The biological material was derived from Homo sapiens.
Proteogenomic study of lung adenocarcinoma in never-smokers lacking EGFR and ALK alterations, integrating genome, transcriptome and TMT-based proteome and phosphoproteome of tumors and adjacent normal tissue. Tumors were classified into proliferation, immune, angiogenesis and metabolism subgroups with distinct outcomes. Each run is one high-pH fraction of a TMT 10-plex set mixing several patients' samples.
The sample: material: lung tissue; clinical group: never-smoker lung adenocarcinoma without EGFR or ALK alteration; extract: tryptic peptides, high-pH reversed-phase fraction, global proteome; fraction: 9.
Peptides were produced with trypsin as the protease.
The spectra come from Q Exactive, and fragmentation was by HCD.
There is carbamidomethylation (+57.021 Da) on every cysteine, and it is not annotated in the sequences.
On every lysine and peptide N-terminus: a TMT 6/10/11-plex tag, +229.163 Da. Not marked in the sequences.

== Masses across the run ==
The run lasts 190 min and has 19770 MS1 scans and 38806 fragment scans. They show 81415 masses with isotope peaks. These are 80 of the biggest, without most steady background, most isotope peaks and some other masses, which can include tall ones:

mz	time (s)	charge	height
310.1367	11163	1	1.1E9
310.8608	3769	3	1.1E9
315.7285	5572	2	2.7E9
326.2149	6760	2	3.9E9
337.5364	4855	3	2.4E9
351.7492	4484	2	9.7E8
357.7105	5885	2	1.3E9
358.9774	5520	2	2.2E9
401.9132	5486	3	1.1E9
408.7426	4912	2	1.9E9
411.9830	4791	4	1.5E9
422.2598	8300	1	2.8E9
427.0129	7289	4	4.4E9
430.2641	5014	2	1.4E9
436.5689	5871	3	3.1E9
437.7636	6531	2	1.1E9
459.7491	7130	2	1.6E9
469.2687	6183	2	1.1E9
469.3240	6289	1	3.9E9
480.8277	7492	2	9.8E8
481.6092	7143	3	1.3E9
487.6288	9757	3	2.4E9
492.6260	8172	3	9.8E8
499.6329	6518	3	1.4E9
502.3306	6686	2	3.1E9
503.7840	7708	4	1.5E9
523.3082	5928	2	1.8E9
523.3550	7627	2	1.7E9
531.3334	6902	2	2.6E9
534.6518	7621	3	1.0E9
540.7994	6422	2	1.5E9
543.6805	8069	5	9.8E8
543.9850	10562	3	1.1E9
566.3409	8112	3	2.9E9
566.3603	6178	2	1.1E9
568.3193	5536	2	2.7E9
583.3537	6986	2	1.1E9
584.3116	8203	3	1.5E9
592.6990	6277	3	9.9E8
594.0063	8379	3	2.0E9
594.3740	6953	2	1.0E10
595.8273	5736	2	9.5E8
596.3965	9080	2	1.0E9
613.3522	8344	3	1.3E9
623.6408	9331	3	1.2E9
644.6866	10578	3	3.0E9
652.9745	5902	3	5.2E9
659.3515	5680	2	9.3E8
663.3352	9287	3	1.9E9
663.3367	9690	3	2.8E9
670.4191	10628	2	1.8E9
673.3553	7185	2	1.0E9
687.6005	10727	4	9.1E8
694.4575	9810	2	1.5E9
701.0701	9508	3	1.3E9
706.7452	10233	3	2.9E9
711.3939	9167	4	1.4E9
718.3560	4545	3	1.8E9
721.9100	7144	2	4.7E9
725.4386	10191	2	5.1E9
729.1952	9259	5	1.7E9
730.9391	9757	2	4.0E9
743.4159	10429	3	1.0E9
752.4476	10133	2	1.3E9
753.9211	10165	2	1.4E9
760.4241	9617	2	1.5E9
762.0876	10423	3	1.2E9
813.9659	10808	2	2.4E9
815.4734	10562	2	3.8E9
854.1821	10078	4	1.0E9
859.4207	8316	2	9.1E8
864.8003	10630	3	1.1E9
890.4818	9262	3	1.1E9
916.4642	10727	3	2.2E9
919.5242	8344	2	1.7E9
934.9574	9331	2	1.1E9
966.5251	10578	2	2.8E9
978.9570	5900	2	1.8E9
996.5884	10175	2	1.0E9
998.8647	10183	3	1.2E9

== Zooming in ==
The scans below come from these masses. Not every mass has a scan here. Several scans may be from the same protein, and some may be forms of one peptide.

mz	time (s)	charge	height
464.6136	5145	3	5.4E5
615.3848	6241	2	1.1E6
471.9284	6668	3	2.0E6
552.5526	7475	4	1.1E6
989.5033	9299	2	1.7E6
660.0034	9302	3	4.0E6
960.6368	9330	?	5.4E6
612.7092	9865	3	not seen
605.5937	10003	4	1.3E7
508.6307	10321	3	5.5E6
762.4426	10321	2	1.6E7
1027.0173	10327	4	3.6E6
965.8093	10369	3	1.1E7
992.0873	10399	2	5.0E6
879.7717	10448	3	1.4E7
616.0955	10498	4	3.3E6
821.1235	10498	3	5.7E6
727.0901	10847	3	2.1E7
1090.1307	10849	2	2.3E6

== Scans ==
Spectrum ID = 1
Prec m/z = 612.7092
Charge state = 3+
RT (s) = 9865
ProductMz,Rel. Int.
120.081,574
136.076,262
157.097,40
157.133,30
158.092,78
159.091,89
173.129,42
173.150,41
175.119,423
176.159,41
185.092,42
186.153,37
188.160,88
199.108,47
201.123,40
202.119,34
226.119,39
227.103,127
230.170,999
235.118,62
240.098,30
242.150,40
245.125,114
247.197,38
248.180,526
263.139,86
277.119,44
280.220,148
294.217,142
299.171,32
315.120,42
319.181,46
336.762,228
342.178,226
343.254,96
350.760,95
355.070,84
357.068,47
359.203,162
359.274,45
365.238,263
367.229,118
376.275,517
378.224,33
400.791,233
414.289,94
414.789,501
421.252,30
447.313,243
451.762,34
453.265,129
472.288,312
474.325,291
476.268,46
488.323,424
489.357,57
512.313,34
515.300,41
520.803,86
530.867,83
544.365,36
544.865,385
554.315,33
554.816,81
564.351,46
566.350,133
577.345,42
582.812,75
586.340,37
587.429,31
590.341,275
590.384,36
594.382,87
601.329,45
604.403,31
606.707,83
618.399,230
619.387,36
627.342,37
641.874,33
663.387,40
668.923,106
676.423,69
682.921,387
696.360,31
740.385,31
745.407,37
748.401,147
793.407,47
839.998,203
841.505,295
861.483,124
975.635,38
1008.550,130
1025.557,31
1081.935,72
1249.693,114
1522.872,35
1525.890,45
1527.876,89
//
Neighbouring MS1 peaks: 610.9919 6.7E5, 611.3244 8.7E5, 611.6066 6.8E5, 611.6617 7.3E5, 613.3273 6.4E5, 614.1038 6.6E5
Putative peptide: KLQFLFELPSR
Est. probability: 99%
Alternatives: none
Protein: Vacuolar protein sorting-associated protein 51 homolog (VPS51, Q9UID3)
Explained peaks: 175.119 y1 +R, 359.203 y3 +PS, 472.288 y4 +L, 601.329 y5 +E, 748.401 y6 +F, 861.483 y7 +L, 1008.550 y8 +F, 1249.693 y10 +LQ, 587.429 b1 +K, 294.217 b1²⁺, 350.760 b2²⁺ +L, 414.789 b3²⁺ +Q, 975.635 b4 +F, 488.323 b4²⁺, 544.865 b5²⁺ +L, 618.399 b6²⁺ +F, 682.921 b7²⁺ +E, 158.092 y1-NH3, 245.125 y2-NH3, 342.178 y3-NH3, 606.707 precursor-H2O³⁺, 120.081 Imm-F, 230.170 whole tag

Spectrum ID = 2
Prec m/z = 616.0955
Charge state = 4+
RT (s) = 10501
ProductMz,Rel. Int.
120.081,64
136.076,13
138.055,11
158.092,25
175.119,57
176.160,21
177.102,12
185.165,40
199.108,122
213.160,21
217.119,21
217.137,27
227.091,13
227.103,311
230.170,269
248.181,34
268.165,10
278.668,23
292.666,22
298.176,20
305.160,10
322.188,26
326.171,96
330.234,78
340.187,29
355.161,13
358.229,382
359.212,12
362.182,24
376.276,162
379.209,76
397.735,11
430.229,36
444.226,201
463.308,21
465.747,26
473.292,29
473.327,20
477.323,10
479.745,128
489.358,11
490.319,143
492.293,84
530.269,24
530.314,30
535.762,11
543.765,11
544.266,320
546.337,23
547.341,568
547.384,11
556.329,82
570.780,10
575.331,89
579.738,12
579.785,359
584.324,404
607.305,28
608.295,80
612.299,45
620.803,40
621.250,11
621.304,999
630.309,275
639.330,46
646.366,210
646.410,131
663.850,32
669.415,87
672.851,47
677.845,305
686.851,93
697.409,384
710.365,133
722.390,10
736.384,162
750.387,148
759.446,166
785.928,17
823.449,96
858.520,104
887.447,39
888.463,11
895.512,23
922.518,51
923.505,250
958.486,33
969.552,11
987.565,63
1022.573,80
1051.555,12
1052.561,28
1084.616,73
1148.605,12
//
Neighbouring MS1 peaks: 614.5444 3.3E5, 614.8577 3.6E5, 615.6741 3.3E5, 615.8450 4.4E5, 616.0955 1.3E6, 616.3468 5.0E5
Putative peptide: ELYDHAEATIVVMLVGNK picked at isotope +1
Est. probability: 99%
Alternatives: none
Protein: Ras-related protein Rab-25 (RAB25, P57735)
Explained peaks: 376.276 y1 +K, 490.319 y2 +N, 547.341 y3 +G, 646.410 y4 +V, 359.212 b1 +E, 750.387 b4 +LYD, 887.447 b5 +H, 444.226 b5²⁺, 958.486 b6 +A, 479.745 b6²⁺, 544.266 b7²⁺ +E, 579.785 b8²⁺ +A, 630.309 b9²⁺ +T, 686.851 b10²⁺ +I, 736.384 b11²⁺ +V, 473.292 y2-NH3, 530.314 y3-NH3, 570.780 b8-H2O²⁺, 621.304 b9-H2O²⁺, 677.845 b10-H2O²⁺, 722.390 a4, 185.165 internal IV-CO, 213.160 internal IV, 136.076 Imm-Y, 230.170 whole tag

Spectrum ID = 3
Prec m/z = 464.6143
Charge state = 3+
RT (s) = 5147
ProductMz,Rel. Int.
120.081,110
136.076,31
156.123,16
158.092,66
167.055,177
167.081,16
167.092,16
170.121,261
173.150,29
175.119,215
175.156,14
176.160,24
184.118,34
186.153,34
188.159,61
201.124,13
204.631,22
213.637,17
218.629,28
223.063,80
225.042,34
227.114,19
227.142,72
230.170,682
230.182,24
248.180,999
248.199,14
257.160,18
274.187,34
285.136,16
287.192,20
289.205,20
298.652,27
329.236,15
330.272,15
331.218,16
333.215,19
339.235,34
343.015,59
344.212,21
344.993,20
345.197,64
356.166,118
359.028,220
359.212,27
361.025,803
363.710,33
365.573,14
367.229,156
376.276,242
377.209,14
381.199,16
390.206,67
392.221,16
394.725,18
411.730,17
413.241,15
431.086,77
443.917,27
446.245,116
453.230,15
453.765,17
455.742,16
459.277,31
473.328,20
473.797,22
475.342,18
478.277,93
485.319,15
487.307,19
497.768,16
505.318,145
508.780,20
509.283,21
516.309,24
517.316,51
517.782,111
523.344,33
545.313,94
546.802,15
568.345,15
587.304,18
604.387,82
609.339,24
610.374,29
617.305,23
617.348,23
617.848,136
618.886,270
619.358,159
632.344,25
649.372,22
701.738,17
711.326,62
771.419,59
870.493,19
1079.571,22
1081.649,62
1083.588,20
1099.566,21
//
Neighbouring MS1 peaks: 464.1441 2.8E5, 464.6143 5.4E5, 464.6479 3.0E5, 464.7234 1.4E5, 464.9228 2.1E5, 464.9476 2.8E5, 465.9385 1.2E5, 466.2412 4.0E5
Putative peptide: ESVSRVEK
Est. probability: 90%
Alternatives: none
Protein: Small vasohibin-binding protein (SVBP, Q8N300)
Explained peaks: 376.276 y1 +K, 505.318 y2 +E, 604.387 y3 +V, 473.797 y6²⁺ +VSR, 517.316 y7²⁺ +S, 359.212 b1 +E, 446.245 b2 +S, 545.313 b3 +V, 632.344 b4 +S, 394.725 b5²⁺ +R, 508.780 b7²⁺ +VE, 487.307 y2-H2O, 771.419 b5-NH3, 870.493 b6-NH3, 331.218 a1, 230.170 whole tag, 509.283 b7²⁺ isotope

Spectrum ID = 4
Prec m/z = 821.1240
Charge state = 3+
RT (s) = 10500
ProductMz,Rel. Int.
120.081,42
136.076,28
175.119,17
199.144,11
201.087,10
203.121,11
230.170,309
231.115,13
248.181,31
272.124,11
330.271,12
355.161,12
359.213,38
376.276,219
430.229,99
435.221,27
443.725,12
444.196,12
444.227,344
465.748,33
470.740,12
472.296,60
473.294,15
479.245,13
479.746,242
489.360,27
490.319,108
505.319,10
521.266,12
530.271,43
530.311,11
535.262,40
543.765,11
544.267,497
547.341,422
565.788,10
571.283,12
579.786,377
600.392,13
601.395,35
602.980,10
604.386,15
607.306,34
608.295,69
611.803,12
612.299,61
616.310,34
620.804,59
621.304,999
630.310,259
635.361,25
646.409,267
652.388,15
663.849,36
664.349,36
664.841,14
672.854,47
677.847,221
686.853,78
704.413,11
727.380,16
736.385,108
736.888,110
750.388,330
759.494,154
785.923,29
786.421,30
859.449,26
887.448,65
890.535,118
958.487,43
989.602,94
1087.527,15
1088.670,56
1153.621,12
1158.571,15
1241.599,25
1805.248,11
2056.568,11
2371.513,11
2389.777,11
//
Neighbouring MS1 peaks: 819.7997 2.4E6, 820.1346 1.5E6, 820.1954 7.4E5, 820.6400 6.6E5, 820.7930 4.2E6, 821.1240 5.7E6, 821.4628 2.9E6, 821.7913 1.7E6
Putative peptide: ELYDHAEATIVVMLVGNK picked at isotope +1
Est. probability: 99%
Alternatives: none
Protein: Ras-related protein Rab-25 (RAB25, P57735)
Explained peaks: 376.276 y1 +K, 490.319 y2 +N, 547.341 y3 +G, 646.409 y4 +V, 759.494 y5 +L, 890.535 y6 +M, 989.602 y7 +V, 1088.670 y8 +V, 359.213 b1 +E, 472.296 b2 +L, 635.361 b3 +Y, 750.388 b4 +D, 887.448 b5 +H, 444.227 b5²⁺, 958.487 b6 +A, 479.746 b6²⁺, 1087.527 b7 +E, 544.267 b7²⁺, 1158.571 b8 +A, 579.786 b8²⁺, 630.310 b9²⁺ +T, 686.853 b10²⁺ +I, 736.385 b11²⁺ +V, 785.923 b12²⁺ +V, 473.294 y2-NH3, 530.311 y3-NH3, 435.221 b5-H2O²⁺, 470.740 b6-H2O²⁺, 535.262 b7-H2O²⁺, 1241.599 b9-H2O, 621.304 b9-H2O²⁺, 677.847 b10-H2O²⁺, 727.380 b11-H2O²⁺, 859.449 a5, 199.144 internal VV, 201.087 internal AE, 203.121 internal VM-CO, 231.115 internal VM, 272.124 internal AEA, 136.076 Imm-Y, 230.170 whole tag, 736.888 b11²⁺ isotope, 786.421 b12²⁺ isotope

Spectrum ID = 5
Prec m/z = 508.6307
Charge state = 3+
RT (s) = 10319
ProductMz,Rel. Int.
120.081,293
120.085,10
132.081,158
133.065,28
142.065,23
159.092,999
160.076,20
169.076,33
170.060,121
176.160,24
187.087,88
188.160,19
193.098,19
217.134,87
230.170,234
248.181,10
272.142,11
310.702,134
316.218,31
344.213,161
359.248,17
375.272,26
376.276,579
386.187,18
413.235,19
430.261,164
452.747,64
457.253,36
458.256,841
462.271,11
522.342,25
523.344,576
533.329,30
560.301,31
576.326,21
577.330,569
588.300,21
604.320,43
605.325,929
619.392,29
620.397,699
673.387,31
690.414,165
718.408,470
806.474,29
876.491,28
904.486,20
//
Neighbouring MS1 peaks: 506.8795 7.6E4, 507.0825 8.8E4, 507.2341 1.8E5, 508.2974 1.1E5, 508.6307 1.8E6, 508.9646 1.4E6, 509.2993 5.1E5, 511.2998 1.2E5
Putative peptide: NNFLWPFK
Est. probability: 99%
Alternatives: none
Protein: Large ribosomal subunit protein uL30 (RPL7, P18124)
Explained peaks: 376.276 y1 +K, 523.344 y2 +F, 620.397 y3 +P, 310.702 y3²⁺, 806.474 y4 +W, 344.213 b1 +N, 458.256 b2 +N, 605.325 b3 +F, 718.408 b4 +L, 904.486 b5 +W, 359.248 y1-NH3, 588.300 b3-NH3, 316.218 a1, 430.261 a2, 577.330 a3, 690.414 a4, 876.491 a5, 120.081 Imm-F, 159.092 Imm-W, 230.170 whole tag

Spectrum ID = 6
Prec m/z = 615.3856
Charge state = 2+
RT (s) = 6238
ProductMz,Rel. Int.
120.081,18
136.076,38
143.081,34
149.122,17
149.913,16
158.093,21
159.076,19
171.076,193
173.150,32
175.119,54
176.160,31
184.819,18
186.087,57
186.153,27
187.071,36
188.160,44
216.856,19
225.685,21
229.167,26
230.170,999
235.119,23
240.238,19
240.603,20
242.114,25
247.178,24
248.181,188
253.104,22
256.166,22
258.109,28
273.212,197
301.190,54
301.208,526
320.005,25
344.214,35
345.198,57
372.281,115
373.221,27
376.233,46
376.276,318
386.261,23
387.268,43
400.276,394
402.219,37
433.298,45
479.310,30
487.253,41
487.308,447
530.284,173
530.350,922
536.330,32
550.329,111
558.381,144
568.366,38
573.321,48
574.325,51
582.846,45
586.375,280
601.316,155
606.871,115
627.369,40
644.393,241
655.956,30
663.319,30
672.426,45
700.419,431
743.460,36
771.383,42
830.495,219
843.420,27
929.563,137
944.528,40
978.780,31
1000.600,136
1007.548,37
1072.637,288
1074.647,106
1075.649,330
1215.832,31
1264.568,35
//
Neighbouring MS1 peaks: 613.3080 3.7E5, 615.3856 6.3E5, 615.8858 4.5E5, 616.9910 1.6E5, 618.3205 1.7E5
Putative peptide: AVSVNPGK
Est. probability: 99%
Alternatives: none
Protein: Immunoglobulin epsilon heavy chain (P0DOX4)
Explained peaks: 376.276 y1 +K, 433.298 y2 +G, 530.350 y3 +P, 644.393 y4 +N, 743.460 y5 +V, 830.495 y6 +S, 929.563 y7 +V, 301.208 b1 +A, 400.276 b2 +V, 487.308 b3 +S, 586.375 b4 +V, 700.419 b5 +N, 627.369 y4-NH3, 568.366 b4-H2O, 273.212 a1, 372.281 a2, 558.381 a4, 672.426 a5, 606.871 precursor-NH3²⁺, 230.170 whole tag

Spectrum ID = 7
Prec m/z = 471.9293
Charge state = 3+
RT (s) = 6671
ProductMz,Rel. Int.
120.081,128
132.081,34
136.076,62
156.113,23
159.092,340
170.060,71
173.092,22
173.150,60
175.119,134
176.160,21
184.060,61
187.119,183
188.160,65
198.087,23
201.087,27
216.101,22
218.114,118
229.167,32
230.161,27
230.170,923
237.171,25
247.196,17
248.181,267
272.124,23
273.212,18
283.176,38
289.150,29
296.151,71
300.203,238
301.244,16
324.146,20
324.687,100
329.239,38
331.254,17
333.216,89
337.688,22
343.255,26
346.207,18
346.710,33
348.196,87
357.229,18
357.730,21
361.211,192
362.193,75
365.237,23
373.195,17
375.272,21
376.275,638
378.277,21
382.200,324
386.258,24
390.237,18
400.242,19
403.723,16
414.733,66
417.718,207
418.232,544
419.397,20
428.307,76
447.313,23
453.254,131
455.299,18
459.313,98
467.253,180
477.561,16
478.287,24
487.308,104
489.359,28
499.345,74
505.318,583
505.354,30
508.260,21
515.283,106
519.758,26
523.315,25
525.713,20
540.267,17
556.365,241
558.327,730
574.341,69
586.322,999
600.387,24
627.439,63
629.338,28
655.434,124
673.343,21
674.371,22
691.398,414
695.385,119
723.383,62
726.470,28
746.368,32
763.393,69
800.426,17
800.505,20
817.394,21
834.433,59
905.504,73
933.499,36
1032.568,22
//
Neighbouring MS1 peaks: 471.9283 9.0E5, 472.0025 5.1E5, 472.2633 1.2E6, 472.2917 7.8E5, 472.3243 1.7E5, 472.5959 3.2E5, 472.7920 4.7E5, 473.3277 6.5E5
Putative peptide: MGPAHWEK
Est. probability: 99%
Alternatives: none
Protein: Protein FAM98A (FAM98A, Q8NCA5)
Explained peaks: 376.275 y1 +K, 505.318 y2 +E, 691.398 y3 +W, 414.733 y4²⁺ +H, 361.211 b1 +M, 418.232 b2 +G, 515.283 b3 +P, 586.322 b4 +A, 723.383 b5 +H, 362.193 b5²⁺, 519.758 b7²⁺ +WE, 487.308 y2-H2O, 674.371 y3-NH3, 337.688 y3-NH3²⁺, 333.216 a1, 390.237 a2, 558.327 a4, 695.385 a5, 296.151 internal HW-CO, 324.146 internal HW, 159.092 Imm-W, 230.170 whole tag

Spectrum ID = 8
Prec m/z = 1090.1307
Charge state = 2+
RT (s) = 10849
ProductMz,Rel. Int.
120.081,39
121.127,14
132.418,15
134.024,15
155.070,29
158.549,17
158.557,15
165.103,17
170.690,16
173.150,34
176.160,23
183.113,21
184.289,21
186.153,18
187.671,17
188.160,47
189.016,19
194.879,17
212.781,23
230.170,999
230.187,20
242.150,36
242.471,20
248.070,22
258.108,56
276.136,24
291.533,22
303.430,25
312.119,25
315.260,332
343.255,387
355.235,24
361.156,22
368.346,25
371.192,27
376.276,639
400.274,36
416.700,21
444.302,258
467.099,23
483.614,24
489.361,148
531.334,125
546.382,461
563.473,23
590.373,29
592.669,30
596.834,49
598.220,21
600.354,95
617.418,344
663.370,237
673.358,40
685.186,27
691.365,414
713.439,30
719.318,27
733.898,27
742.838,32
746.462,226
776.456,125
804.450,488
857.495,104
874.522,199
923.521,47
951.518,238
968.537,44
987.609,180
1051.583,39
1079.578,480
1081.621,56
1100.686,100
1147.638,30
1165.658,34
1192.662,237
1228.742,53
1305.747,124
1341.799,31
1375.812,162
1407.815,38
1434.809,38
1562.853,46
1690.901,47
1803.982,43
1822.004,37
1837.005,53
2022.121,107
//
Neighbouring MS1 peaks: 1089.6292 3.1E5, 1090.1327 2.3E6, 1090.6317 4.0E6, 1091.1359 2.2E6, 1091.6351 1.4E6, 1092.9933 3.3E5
Putative peptide: ITSCIFQLLQEAGIK
Est. probability: 99%
Alternatives: none
Protein: Bifunctional phosphoribosylaminoimidazole carboxylase/phosphoribosylaminoimidazole succinocarboxamide synthetase (PAICS, P22234)
Explained peaks: 376.276 y1 +K, 489.361 y2 +I, 546.382 y3 +G, 617.418 y4 +A, 746.462 y5 +E, 874.522 y6 +Q, 987.609 y7 +L, 1100.686 y8 +L, 1228.742 y9 +Q, 1375.812 y10 +F, 1837.005 y14, 343.255 b1 +I, 444.302 b2 +T, 531.334 b3 +S, 691.365 b4 +C, 804.450 b5 +I, 951.518 b6 +F, 1079.578 b7 +Q, 1192.662 b8 +L, 1305.747 b9 +L, 1562.853 b11 +QE, 1690.901 b13 +AG, 1803.982 b14 +I, 857.495 y6-NH3, 673.358 b4-H2O, 315.260 a1, 663.370 a4, 776.456 a5, 923.521 a6, 1051.583 a7, 1081.621 precursor-NH3²⁺, 242.150 internal QL, 248.070 internal SC, 258.108 internal QE, 276.136 internal FQ, 355.235 internal QLL, 361.156 internal SCI, 371.192 internal LQE, 120.081 Imm-F, 230.170 whole tag

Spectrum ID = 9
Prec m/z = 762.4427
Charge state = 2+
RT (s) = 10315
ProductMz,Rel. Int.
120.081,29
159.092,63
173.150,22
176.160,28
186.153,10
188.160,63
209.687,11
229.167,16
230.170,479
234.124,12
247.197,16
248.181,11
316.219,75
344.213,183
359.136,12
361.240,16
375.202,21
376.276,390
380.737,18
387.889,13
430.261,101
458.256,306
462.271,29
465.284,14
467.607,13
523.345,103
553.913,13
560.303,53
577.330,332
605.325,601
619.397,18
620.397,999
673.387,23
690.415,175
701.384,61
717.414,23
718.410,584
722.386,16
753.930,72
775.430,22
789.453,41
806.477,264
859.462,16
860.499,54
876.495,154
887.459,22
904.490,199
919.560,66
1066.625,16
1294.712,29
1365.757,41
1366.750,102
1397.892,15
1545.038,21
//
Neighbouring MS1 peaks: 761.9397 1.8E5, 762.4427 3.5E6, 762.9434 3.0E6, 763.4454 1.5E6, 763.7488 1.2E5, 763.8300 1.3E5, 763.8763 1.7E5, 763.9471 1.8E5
The same neutral mass as scan 5, in a different charge state and at about the same time. The peaks in common include that scan's b2, b3, b4, b5, y1, y2, y3 and y4.
Putative peptide: NNFLWPFK
Est. probability: 99%
Alternatives: none
Protein: Large ribosomal subunit protein uL30 (RPL7, P18124)
Explained peaks: 376.276 y1 +K, 523.345 y2 +F, 620.397 y3 +P, 806.477 y4 +W, 919.560 y5 +L, 1066.625 y6 +F, 344.213 b1 +N, 458.256 b2 +N, 605.325 b3 +F, 718.410 b4 +L, 904.490 b5 +W, 789.453 y4-NH3, 701.384 b4-NH3, 887.459 b5-NH3, 316.219 a1, 430.261 a2, 577.330 a3, 690.415 a4, 876.495 a5, 753.930 precursor-NH3²⁺, 375.202 internal NFL, 120.081 Imm-F, 159.092 Imm-W, 230.170 whole tag

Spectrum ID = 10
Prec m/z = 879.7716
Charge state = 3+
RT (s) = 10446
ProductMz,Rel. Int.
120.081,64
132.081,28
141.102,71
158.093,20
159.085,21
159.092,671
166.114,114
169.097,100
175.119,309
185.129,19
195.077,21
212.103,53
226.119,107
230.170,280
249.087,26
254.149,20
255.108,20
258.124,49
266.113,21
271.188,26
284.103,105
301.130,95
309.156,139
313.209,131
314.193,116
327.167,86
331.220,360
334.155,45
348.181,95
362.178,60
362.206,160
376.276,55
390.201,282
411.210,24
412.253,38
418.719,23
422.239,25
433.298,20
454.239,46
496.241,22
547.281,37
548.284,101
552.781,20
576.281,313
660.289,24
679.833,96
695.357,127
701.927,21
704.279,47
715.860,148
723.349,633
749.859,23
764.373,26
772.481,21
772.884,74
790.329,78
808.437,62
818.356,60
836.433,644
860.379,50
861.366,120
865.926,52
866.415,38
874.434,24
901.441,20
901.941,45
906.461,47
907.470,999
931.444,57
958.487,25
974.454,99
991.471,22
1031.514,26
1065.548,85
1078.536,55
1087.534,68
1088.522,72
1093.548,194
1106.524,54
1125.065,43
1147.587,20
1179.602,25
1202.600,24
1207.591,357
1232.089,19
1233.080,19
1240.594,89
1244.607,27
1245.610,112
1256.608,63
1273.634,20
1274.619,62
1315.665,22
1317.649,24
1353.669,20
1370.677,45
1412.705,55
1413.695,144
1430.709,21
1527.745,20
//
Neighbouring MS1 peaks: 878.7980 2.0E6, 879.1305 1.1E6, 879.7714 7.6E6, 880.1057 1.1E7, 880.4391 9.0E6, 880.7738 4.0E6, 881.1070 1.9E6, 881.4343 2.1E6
Putative peptide: CWFLAWNPAGTLLASCGGDRR
Est. probability: 99%
Alternatives: none
Protein: Probable cytosolic iron-sulfur protein assembly protein CIAO1 (CIAO1, O76071)
Explained peaks: 175.119 y1 +R, 331.220 y2 +R, 166.114 y2²⁺, 991.471 y9, 496.241 y9²⁺, 552.781 y10²⁺ +L, 1430.709 y14, 715.860 y14²⁺, 772.884 y15²⁺ +N, 865.926 y16²⁺ +W, 901.441 y17²⁺ +A, 1031.514 y19²⁺ +FL, 390.201 b1 +C, 576.281 b2 +W, 723.349 b3 +F, 836.433 b4 +L, 907.470 b5 +A, 1093.548 b6 +W, 1207.591 b7 +N, 1232.089 b20²⁺, 158.093 y1-NH3, 313.209 y2-H2O, 314.193 y2-NH3, 790.329 y7-NH3, 860.379 y8-H2O, 861.366 y8-NH3, 974.454 y9-NH3, 1087.534 y10-NH3, 1244.607 y12-H2O, 1245.610 y12-NH3, 1315.665 y13-H2O, 1412.705 y14-H2O, 1413.695 y14-NH3, 1527.745 y15-NH3, 764.373 y15-NH3²⁺, 362.206 a1, 548.284 a2, 695.357 a3, 808.437 a4, 1065.548 a6, 1179.602 a7, 141.102 internal PA-CO, 169.097 internal PA, 185.129 internal LA, 212.103 internal NP, 226.119 internal PAG, 258.124 internal AW, 301.130 internal WN, 327.167 internal PAGT, 334.155 internal WF, 120.081 Imm-F, 159.092 Imm-W, 230.170 whole tag

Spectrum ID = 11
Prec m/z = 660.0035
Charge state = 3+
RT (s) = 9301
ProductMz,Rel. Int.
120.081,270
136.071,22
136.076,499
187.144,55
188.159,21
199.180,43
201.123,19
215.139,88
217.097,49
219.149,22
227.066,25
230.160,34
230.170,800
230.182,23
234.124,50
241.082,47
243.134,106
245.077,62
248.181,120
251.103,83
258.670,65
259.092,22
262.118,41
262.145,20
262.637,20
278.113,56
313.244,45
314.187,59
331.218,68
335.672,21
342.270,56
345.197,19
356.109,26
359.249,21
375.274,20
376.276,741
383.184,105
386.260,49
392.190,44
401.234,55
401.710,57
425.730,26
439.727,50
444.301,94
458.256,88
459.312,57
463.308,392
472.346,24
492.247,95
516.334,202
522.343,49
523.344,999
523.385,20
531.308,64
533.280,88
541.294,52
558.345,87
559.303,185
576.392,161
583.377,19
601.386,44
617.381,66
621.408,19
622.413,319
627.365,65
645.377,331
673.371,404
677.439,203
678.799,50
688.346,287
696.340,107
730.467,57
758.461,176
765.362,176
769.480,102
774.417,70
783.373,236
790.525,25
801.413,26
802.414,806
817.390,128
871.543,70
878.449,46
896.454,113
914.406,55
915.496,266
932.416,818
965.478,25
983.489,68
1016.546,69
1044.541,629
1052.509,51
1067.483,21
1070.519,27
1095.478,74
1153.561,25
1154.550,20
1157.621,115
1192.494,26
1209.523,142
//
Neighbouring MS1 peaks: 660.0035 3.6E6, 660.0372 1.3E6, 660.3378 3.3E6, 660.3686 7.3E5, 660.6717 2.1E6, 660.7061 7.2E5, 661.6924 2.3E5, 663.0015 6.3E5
Putative peptide: GNGTEEDYNFVFK
Est. probability: 99%
Alternatives: none
Protein: Ras-related protein Rab-25 (RAB25, P57735)
Explained peaks: 376.276 y1 +K, 523.344 y2 +F, 622.413 y3 +V, 769.480 y4 +F, 401.234 b2 +GN, 458.256 b3 +G, 559.303 b4 +T, 688.346 b5 +E, 817.390 b6 +E, 932.416 b7 +D, 1095.478 b8 +Y, 1209.523 b9 +N, 359.249 y1-NH3, 541.294 b4-H2O, 914.406 b7-H2O, 1192.494 b9-NH3, 531.308 a4, 1067.483 a8, 120.081 Imm-F, 136.076 Imm-Y, 230.170 whole tag

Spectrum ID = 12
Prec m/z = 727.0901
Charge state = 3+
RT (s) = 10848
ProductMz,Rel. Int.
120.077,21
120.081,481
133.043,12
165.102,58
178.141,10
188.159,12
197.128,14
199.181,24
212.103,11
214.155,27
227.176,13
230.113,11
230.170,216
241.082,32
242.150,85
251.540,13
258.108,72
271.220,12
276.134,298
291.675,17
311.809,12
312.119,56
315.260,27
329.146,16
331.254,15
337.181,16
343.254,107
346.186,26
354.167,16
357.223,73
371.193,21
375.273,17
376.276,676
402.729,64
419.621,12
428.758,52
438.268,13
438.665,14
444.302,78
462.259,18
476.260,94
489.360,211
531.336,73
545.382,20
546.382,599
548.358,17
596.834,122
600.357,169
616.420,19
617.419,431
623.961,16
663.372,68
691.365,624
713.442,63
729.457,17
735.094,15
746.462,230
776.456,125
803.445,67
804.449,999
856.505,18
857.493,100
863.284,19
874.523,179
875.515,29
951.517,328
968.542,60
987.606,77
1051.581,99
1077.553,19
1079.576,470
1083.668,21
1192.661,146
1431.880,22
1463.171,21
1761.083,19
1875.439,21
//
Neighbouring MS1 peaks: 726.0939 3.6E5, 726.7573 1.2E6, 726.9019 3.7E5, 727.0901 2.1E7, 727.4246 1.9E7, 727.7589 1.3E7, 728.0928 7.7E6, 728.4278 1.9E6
The same neutral mass as scan 8, in a different charge state and at about the same time. Shared peaks include scan 8's b8, y1, y2, y3, y4, y5, y6 and y7.
Putative peptide: ITSCIFQLLQEAGIK
Est. probability: 99%
Alternatives: none
Protein: Bifunctional phosphoribosylaminoimidazole carboxylase/phosphoribosylaminoimidazole succinocarboxamide synthetase (PAICS, P22234)
Explained peaks: 376.276 y1 +K, 489.360 y2 +I, 546.382 y3 +G, 617.419 y4 +A, 746.462 y5 +E, 874.523 y6 +Q, 987.606 y7 +L, 343.254 b1 +I, 444.302 b2 +T, 531.336 b3 +S, 691.365 b4 +C, 804.449 b5 +I, 951.517 b6 +F, 1079.576 b7 +Q, 1192.661 b8 +L, 856.505 y6-H2O, 857.493 y6-NH3, 428.758 y6-H2O²⁺, 1083.668 y8-NH3, 315.260 a1, 663.372 a4, 776.456 a5, 1051.581 a7, 199.181 internal LL-CO, 214.155 internal QL-CO, 227.176 internal LL, 230.113 internal QE-CO, 242.150 internal QL, 258.108 internal QE, 276.134 internal FQ, 329.146 internal QEA, 371.193 internal LQE, 120.081 Imm-F, 133.043 Imm-C(cam), 230.170 whole tag

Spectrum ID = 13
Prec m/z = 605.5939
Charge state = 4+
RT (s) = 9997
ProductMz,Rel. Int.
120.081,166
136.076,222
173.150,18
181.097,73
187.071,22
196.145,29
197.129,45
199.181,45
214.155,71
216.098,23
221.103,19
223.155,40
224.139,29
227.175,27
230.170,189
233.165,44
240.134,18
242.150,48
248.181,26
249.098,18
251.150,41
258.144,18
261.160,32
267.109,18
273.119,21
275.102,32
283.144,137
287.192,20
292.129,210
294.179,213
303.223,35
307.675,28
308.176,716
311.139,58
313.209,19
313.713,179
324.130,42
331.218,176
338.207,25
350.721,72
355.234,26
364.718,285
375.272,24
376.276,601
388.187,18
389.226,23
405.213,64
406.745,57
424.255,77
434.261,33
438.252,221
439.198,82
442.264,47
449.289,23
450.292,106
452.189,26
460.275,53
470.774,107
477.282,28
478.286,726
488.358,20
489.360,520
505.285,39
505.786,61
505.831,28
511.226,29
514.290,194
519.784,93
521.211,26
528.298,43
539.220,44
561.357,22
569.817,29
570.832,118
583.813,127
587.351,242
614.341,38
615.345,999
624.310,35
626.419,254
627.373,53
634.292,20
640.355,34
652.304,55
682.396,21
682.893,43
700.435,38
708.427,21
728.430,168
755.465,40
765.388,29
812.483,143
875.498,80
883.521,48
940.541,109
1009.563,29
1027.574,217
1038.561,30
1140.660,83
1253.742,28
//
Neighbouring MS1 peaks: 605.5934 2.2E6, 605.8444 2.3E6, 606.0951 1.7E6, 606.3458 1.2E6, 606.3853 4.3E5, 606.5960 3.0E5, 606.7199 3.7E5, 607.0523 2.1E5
Putative peptide: TFHIFYQLLSGAGEHLK
Est. probability: 99%
Alternatives: none
Protein: Myosin-10 (MYH10, P35580)
Explained peaks: 376.276 y1 +K, 489.360 y2 +L, 626.419 y3 +H, 313.713 y3²⁺, 755.465 y4 +E, 812.483 y5 +G, 406.745 y5²⁺, 883.521 y6 +A, 442.264 y6²⁺, 940.541 y7 +G, 470.774 y7²⁺, 1027.574 y8 +S, 514.290 y8²⁺, 1140.660 y9 +L, 570.832 y9²⁺, 1253.742 y10 +L, 627.373 y10²⁺, 331.218 b1 +T, 478.286 b2 +F, 615.345 b3 +H, 308.176 b3²⁺, 728.430 b4 +I, 364.718 b4²⁺, 875.498 b5 +F, 438.252 b5²⁺, 1038.561 b6 +Y, 519.784 b6²⁺, 583.813 b7²⁺ +Q, 640.355 b8²⁺ +L, 1009.563 y8-H2O, 505.285 y8-H2O²⁺, 682.396 y11-H2O²⁺, 682.893 y11-NH3²⁺, 460.275 b2-H2O, 303.223 a1, 450.292 a2, 587.351 a3, 700.435 a4, 187.071 internal GE, 199.181 internal LL-CO, 214.155 internal QL-CO, 216.098 internal SGA, 223.155 internal HI-CO, 227.175 internal LL, 233.165 internal IF-CO, 240.134 internal LSG-H2O, 242.150 internal QL, 249.098 internal EH-H2O, 251.150 internal HI, 258.144 internal LSG, 261.160 internal IF, 267.109 internal EH, 273.119 internal SGAG, 283.144 internal FY-CO, 292.129 internal YQ, 311.139 internal FY, 324.130 internal GEH, 355.234 internal QLL, 405.213 internal YQL, 439.198 internal FYQ, 120.081 Imm-F, 136.076 Imm-Y, 230.170 whole tag

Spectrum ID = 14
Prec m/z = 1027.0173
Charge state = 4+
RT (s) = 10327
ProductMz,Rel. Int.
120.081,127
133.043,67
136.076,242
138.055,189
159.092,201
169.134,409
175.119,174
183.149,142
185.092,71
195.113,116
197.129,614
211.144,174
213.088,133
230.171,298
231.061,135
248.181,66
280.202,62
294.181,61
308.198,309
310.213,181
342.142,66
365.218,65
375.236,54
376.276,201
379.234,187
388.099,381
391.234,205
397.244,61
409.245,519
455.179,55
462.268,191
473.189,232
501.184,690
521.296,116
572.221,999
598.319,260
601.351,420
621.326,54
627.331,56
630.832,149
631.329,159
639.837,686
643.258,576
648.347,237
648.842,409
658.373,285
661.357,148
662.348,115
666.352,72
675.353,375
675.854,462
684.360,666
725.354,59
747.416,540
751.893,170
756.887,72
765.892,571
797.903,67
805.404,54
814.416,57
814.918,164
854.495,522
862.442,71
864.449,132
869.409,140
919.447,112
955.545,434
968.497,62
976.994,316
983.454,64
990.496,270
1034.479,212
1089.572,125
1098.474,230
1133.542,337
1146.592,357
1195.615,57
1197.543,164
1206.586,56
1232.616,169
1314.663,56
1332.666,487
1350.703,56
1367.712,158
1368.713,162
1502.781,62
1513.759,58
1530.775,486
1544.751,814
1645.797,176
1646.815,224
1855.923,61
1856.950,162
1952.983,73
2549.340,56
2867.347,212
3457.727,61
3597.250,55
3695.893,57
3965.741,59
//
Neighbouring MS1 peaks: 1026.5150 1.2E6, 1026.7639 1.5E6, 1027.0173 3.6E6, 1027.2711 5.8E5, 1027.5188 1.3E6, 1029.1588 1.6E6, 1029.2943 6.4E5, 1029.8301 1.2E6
Putative peptide: SNGLGPVM(ox)SGNTAYPVISCPPLTPDWGVQDVWSSLR picked at isotope +2
Est. probability: 80%
Alternatives: SNGLGPVMSGNTAYP(ox)VISCPPLTPDWGVQDVWSSLR picked at isotope +2 - 5%
The doubt is over which residue is modified.
Protein: Bifunctional phosphoribosylaminoimidazole carboxylase/phosphoribosylaminoimidazole succinocarboxamide synthetase (PAICS, P22234)
Explained peaks for the first candidate: 175.119 y1 +R, 375.236 y3 +SL, 462.268 y4 +S, 648.347 y5 +W, 747.416 y6 +V, 862.442 y7 +D, 990.496 y8 +Q, 1089.572 y9 +V, 1146.592 y10 +G, 1332.666 y11 +W, 1544.751 y13 +PD, 1645.797 y14 +T, 1855.923 y16 +PL, 1952.983 y17 +P, 976.994 y17²⁺, 601.351 b4, 658.373 b5 +G, 854.495 b7 +PV, 1314.663 y11-H2O, 1367.712 b13-CH4SO, 1530.775 b14-CH4SO, 308.198 internal PPL, 310.213 internal PVI, 397.244 internal PVIS, 409.245 internal PPLT, 621.326 internal PPLTPD, 133.043 Imm-C(cam), 136.076 Imm-Y, 159.092 Imm-W, 230.171 whole tag, 1368.713 b13-CH4SO isotope

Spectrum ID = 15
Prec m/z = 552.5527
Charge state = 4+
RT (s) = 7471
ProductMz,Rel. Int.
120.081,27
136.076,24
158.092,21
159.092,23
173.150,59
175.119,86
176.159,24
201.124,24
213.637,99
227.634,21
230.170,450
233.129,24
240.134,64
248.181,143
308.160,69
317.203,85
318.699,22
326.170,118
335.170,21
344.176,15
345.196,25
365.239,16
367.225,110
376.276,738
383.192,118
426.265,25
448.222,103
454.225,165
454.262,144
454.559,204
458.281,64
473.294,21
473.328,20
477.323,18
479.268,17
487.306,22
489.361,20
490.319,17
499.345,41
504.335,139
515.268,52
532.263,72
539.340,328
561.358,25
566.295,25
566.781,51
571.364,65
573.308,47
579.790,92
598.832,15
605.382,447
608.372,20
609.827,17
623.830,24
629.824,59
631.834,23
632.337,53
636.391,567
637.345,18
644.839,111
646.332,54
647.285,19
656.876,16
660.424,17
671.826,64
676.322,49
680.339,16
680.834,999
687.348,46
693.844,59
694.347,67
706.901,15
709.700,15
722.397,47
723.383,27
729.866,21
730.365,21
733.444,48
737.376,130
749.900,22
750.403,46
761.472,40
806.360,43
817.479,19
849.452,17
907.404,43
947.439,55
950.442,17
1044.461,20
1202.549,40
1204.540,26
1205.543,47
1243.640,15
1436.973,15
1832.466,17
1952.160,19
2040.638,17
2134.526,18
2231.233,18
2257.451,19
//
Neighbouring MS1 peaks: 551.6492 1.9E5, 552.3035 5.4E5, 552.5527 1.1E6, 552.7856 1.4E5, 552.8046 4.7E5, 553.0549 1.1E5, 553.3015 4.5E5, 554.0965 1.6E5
Putative peptide: SHTCFNRLDLPPYK picked at isotope +1
Est. probability: 99%
Alternatives: none
Protein: E3 ubiquitin-protein ligase Itchy homolog (ITCH, Q96J02) (or a close relative)
Explained peaks: 376.276 y1 +K, 539.340 y2 +Y, 636.391 y3 +P, 318.699 y3²⁺, 733.444 y4 +P, 367.225 y4²⁺, 317.203 b1 +S, 454.262 b2 +H, 227.634 b2²⁺, 566.781 b7²⁺, 680.834 b9²⁺ +LD, 454.225 b9³⁺, 737.376 b10²⁺ +L, 671.826 b9-H2O²⁺, 426.265 a2, 326.170 internal DLP, 120.081 Imm-F, 136.076 Imm-Y, 230.170 whole tag, 454.559 b9³⁺ isotope

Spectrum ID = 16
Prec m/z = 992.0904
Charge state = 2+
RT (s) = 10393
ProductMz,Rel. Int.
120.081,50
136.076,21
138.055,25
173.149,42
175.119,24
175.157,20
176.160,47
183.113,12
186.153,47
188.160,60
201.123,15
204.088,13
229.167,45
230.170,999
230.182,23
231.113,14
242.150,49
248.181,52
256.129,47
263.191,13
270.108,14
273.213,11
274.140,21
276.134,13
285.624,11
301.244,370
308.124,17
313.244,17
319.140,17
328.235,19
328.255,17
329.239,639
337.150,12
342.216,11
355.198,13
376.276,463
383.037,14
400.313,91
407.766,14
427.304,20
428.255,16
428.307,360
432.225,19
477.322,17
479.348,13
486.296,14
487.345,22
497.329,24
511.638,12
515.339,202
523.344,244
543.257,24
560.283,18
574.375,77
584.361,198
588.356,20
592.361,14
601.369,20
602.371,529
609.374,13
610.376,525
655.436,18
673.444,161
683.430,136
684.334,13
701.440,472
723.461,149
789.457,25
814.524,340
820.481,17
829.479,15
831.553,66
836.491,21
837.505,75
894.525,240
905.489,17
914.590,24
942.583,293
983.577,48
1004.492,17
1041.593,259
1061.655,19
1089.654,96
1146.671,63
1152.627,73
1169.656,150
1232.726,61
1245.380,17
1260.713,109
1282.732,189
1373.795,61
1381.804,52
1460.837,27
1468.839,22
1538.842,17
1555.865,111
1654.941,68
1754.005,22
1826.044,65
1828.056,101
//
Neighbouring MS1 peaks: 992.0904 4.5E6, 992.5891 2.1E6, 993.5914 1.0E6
Putative peptide: VVSSVLQFGNISFK
Est. probability: 99%
Alternatives: none
Protein: Myosin-10 (MYH10, P35580)
Explained peaks: 376.276 y1 +K, 523.344 y2 +F, 610.376 y3 +S, 723.461 y4 +I, 837.505 y5 +N, 894.525 y6 +G, 1041.593 y7 +F, 1169.656 y8 +Q, 1282.732 y9 +L, 1381.804 y10 +V, 1468.839 y11 +S, 1555.865 y12 +S, 1654.941 y13 +V, 329.239 b1 +V, 428.307 b2 +V, 515.339 b3 +S, 602.371 b4 +S, 701.440 b5 +V, 814.524 b6 +L, 942.583 b7 +Q, 1089.654 b8 +F, 1146.671 b9 +G, 1260.713 b10 +N, 1373.795 b11 +I, 1460.837 b12 +S, 592.361 y3-H2O, 820.481 y5-NH3, 1152.627 y8-NH3, 1538.842 y12-NH3, 497.329 b3-H2O, 584.361 b4-H2O, 683.430 b5-H2O, 301.244 a1, 400.313 a2, 487.345 a3, 574.375 a4, 673.444 a5, 914.590 a7, 1061.655 a8, 1232.726 a10, 983.577 precursor-NH3²⁺, 183.113 internal IS-H2O, 201.123 internal IS, 242.150 internal LQ, 256.129 internal VSS-H2O, 274.140 internal VSS, 276.134 internal QF, 319.140 internal FGN, 432.225 internal FGNI, 120.081 Imm-F, 230.170 whole tag

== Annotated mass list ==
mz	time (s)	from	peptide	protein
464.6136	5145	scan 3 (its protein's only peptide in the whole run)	ESVSRVEK	SVBP (rests on one peptide)
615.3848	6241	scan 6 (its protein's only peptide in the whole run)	AVSVNPGK	Immunoglobulin epsilon heavy chain (P0DOX4) (rests on one peptide)
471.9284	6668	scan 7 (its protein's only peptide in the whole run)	MGPAHWEK	FAM98A (rests on one peptide)
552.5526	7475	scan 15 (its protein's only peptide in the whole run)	SHTCFNRLDLPPYK picked at isotope +1	ITCH (or a close relative) (rests on one peptide)
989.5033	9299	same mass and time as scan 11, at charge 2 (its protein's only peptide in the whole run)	GNGTEEDYNFVFK	RAB25 (rests on one peptide)
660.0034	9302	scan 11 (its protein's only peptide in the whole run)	GNGTEEDYNFVFK	RAB25 (rests on one peptide)
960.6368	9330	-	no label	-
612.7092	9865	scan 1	KLQFLFELPSR	VPS51
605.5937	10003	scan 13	TFHIFYQLLSGAGEHLK	MYH10
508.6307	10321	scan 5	NNFLWPFK	RPL7
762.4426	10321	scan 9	NNFLWPFK	RPL7
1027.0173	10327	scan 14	SNGLGPVM(ox)SGNTAYPVISCPPLTPDWGVQDVWSSLR picked at isotope +2 (site uncertain)	PAICS
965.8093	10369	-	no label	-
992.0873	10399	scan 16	VVSSVLQFGNISFK	MYH10
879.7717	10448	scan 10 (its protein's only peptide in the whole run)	CWFLAWNPAGTLLASCGGDRR	CIAO1 (rests on one peptide)
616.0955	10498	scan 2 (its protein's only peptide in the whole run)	ELYDHAEATIVVMLVGNK picked at isotope +1	RAB25 (rests on one peptide)
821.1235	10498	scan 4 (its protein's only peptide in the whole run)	ELYDHAEATIVVMLVGNK picked at isotope +1	RAB25 (rests on one peptide)
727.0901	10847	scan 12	ITSCIFQLLQEAGIK	PAICS
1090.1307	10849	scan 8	ITSCIFQLLQEAGIK	PAICS

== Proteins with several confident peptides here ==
- Scans 2, 4 and 11: 2 peptides of Ras-related protein Rab-25 (RAB25, P57735). These scans cover residues 2-14 and 109-126 of its 213 residues.
- Scans 8, 12 and 14: 2 peptides of Bifunctional phosphoribosylaminoimidazole carboxylase/phosphoribosylaminoimidazole succinocarboxamide synthetase (PAICS, P22234). These scans cover residues 60-74 and 332-367 of its 425 residues.
- Scans 13 and 16: 2 peptides of Myosin-10 (MYH10, P35580). These scans cover residues 280-296 and 349-362 of its 1976 residues.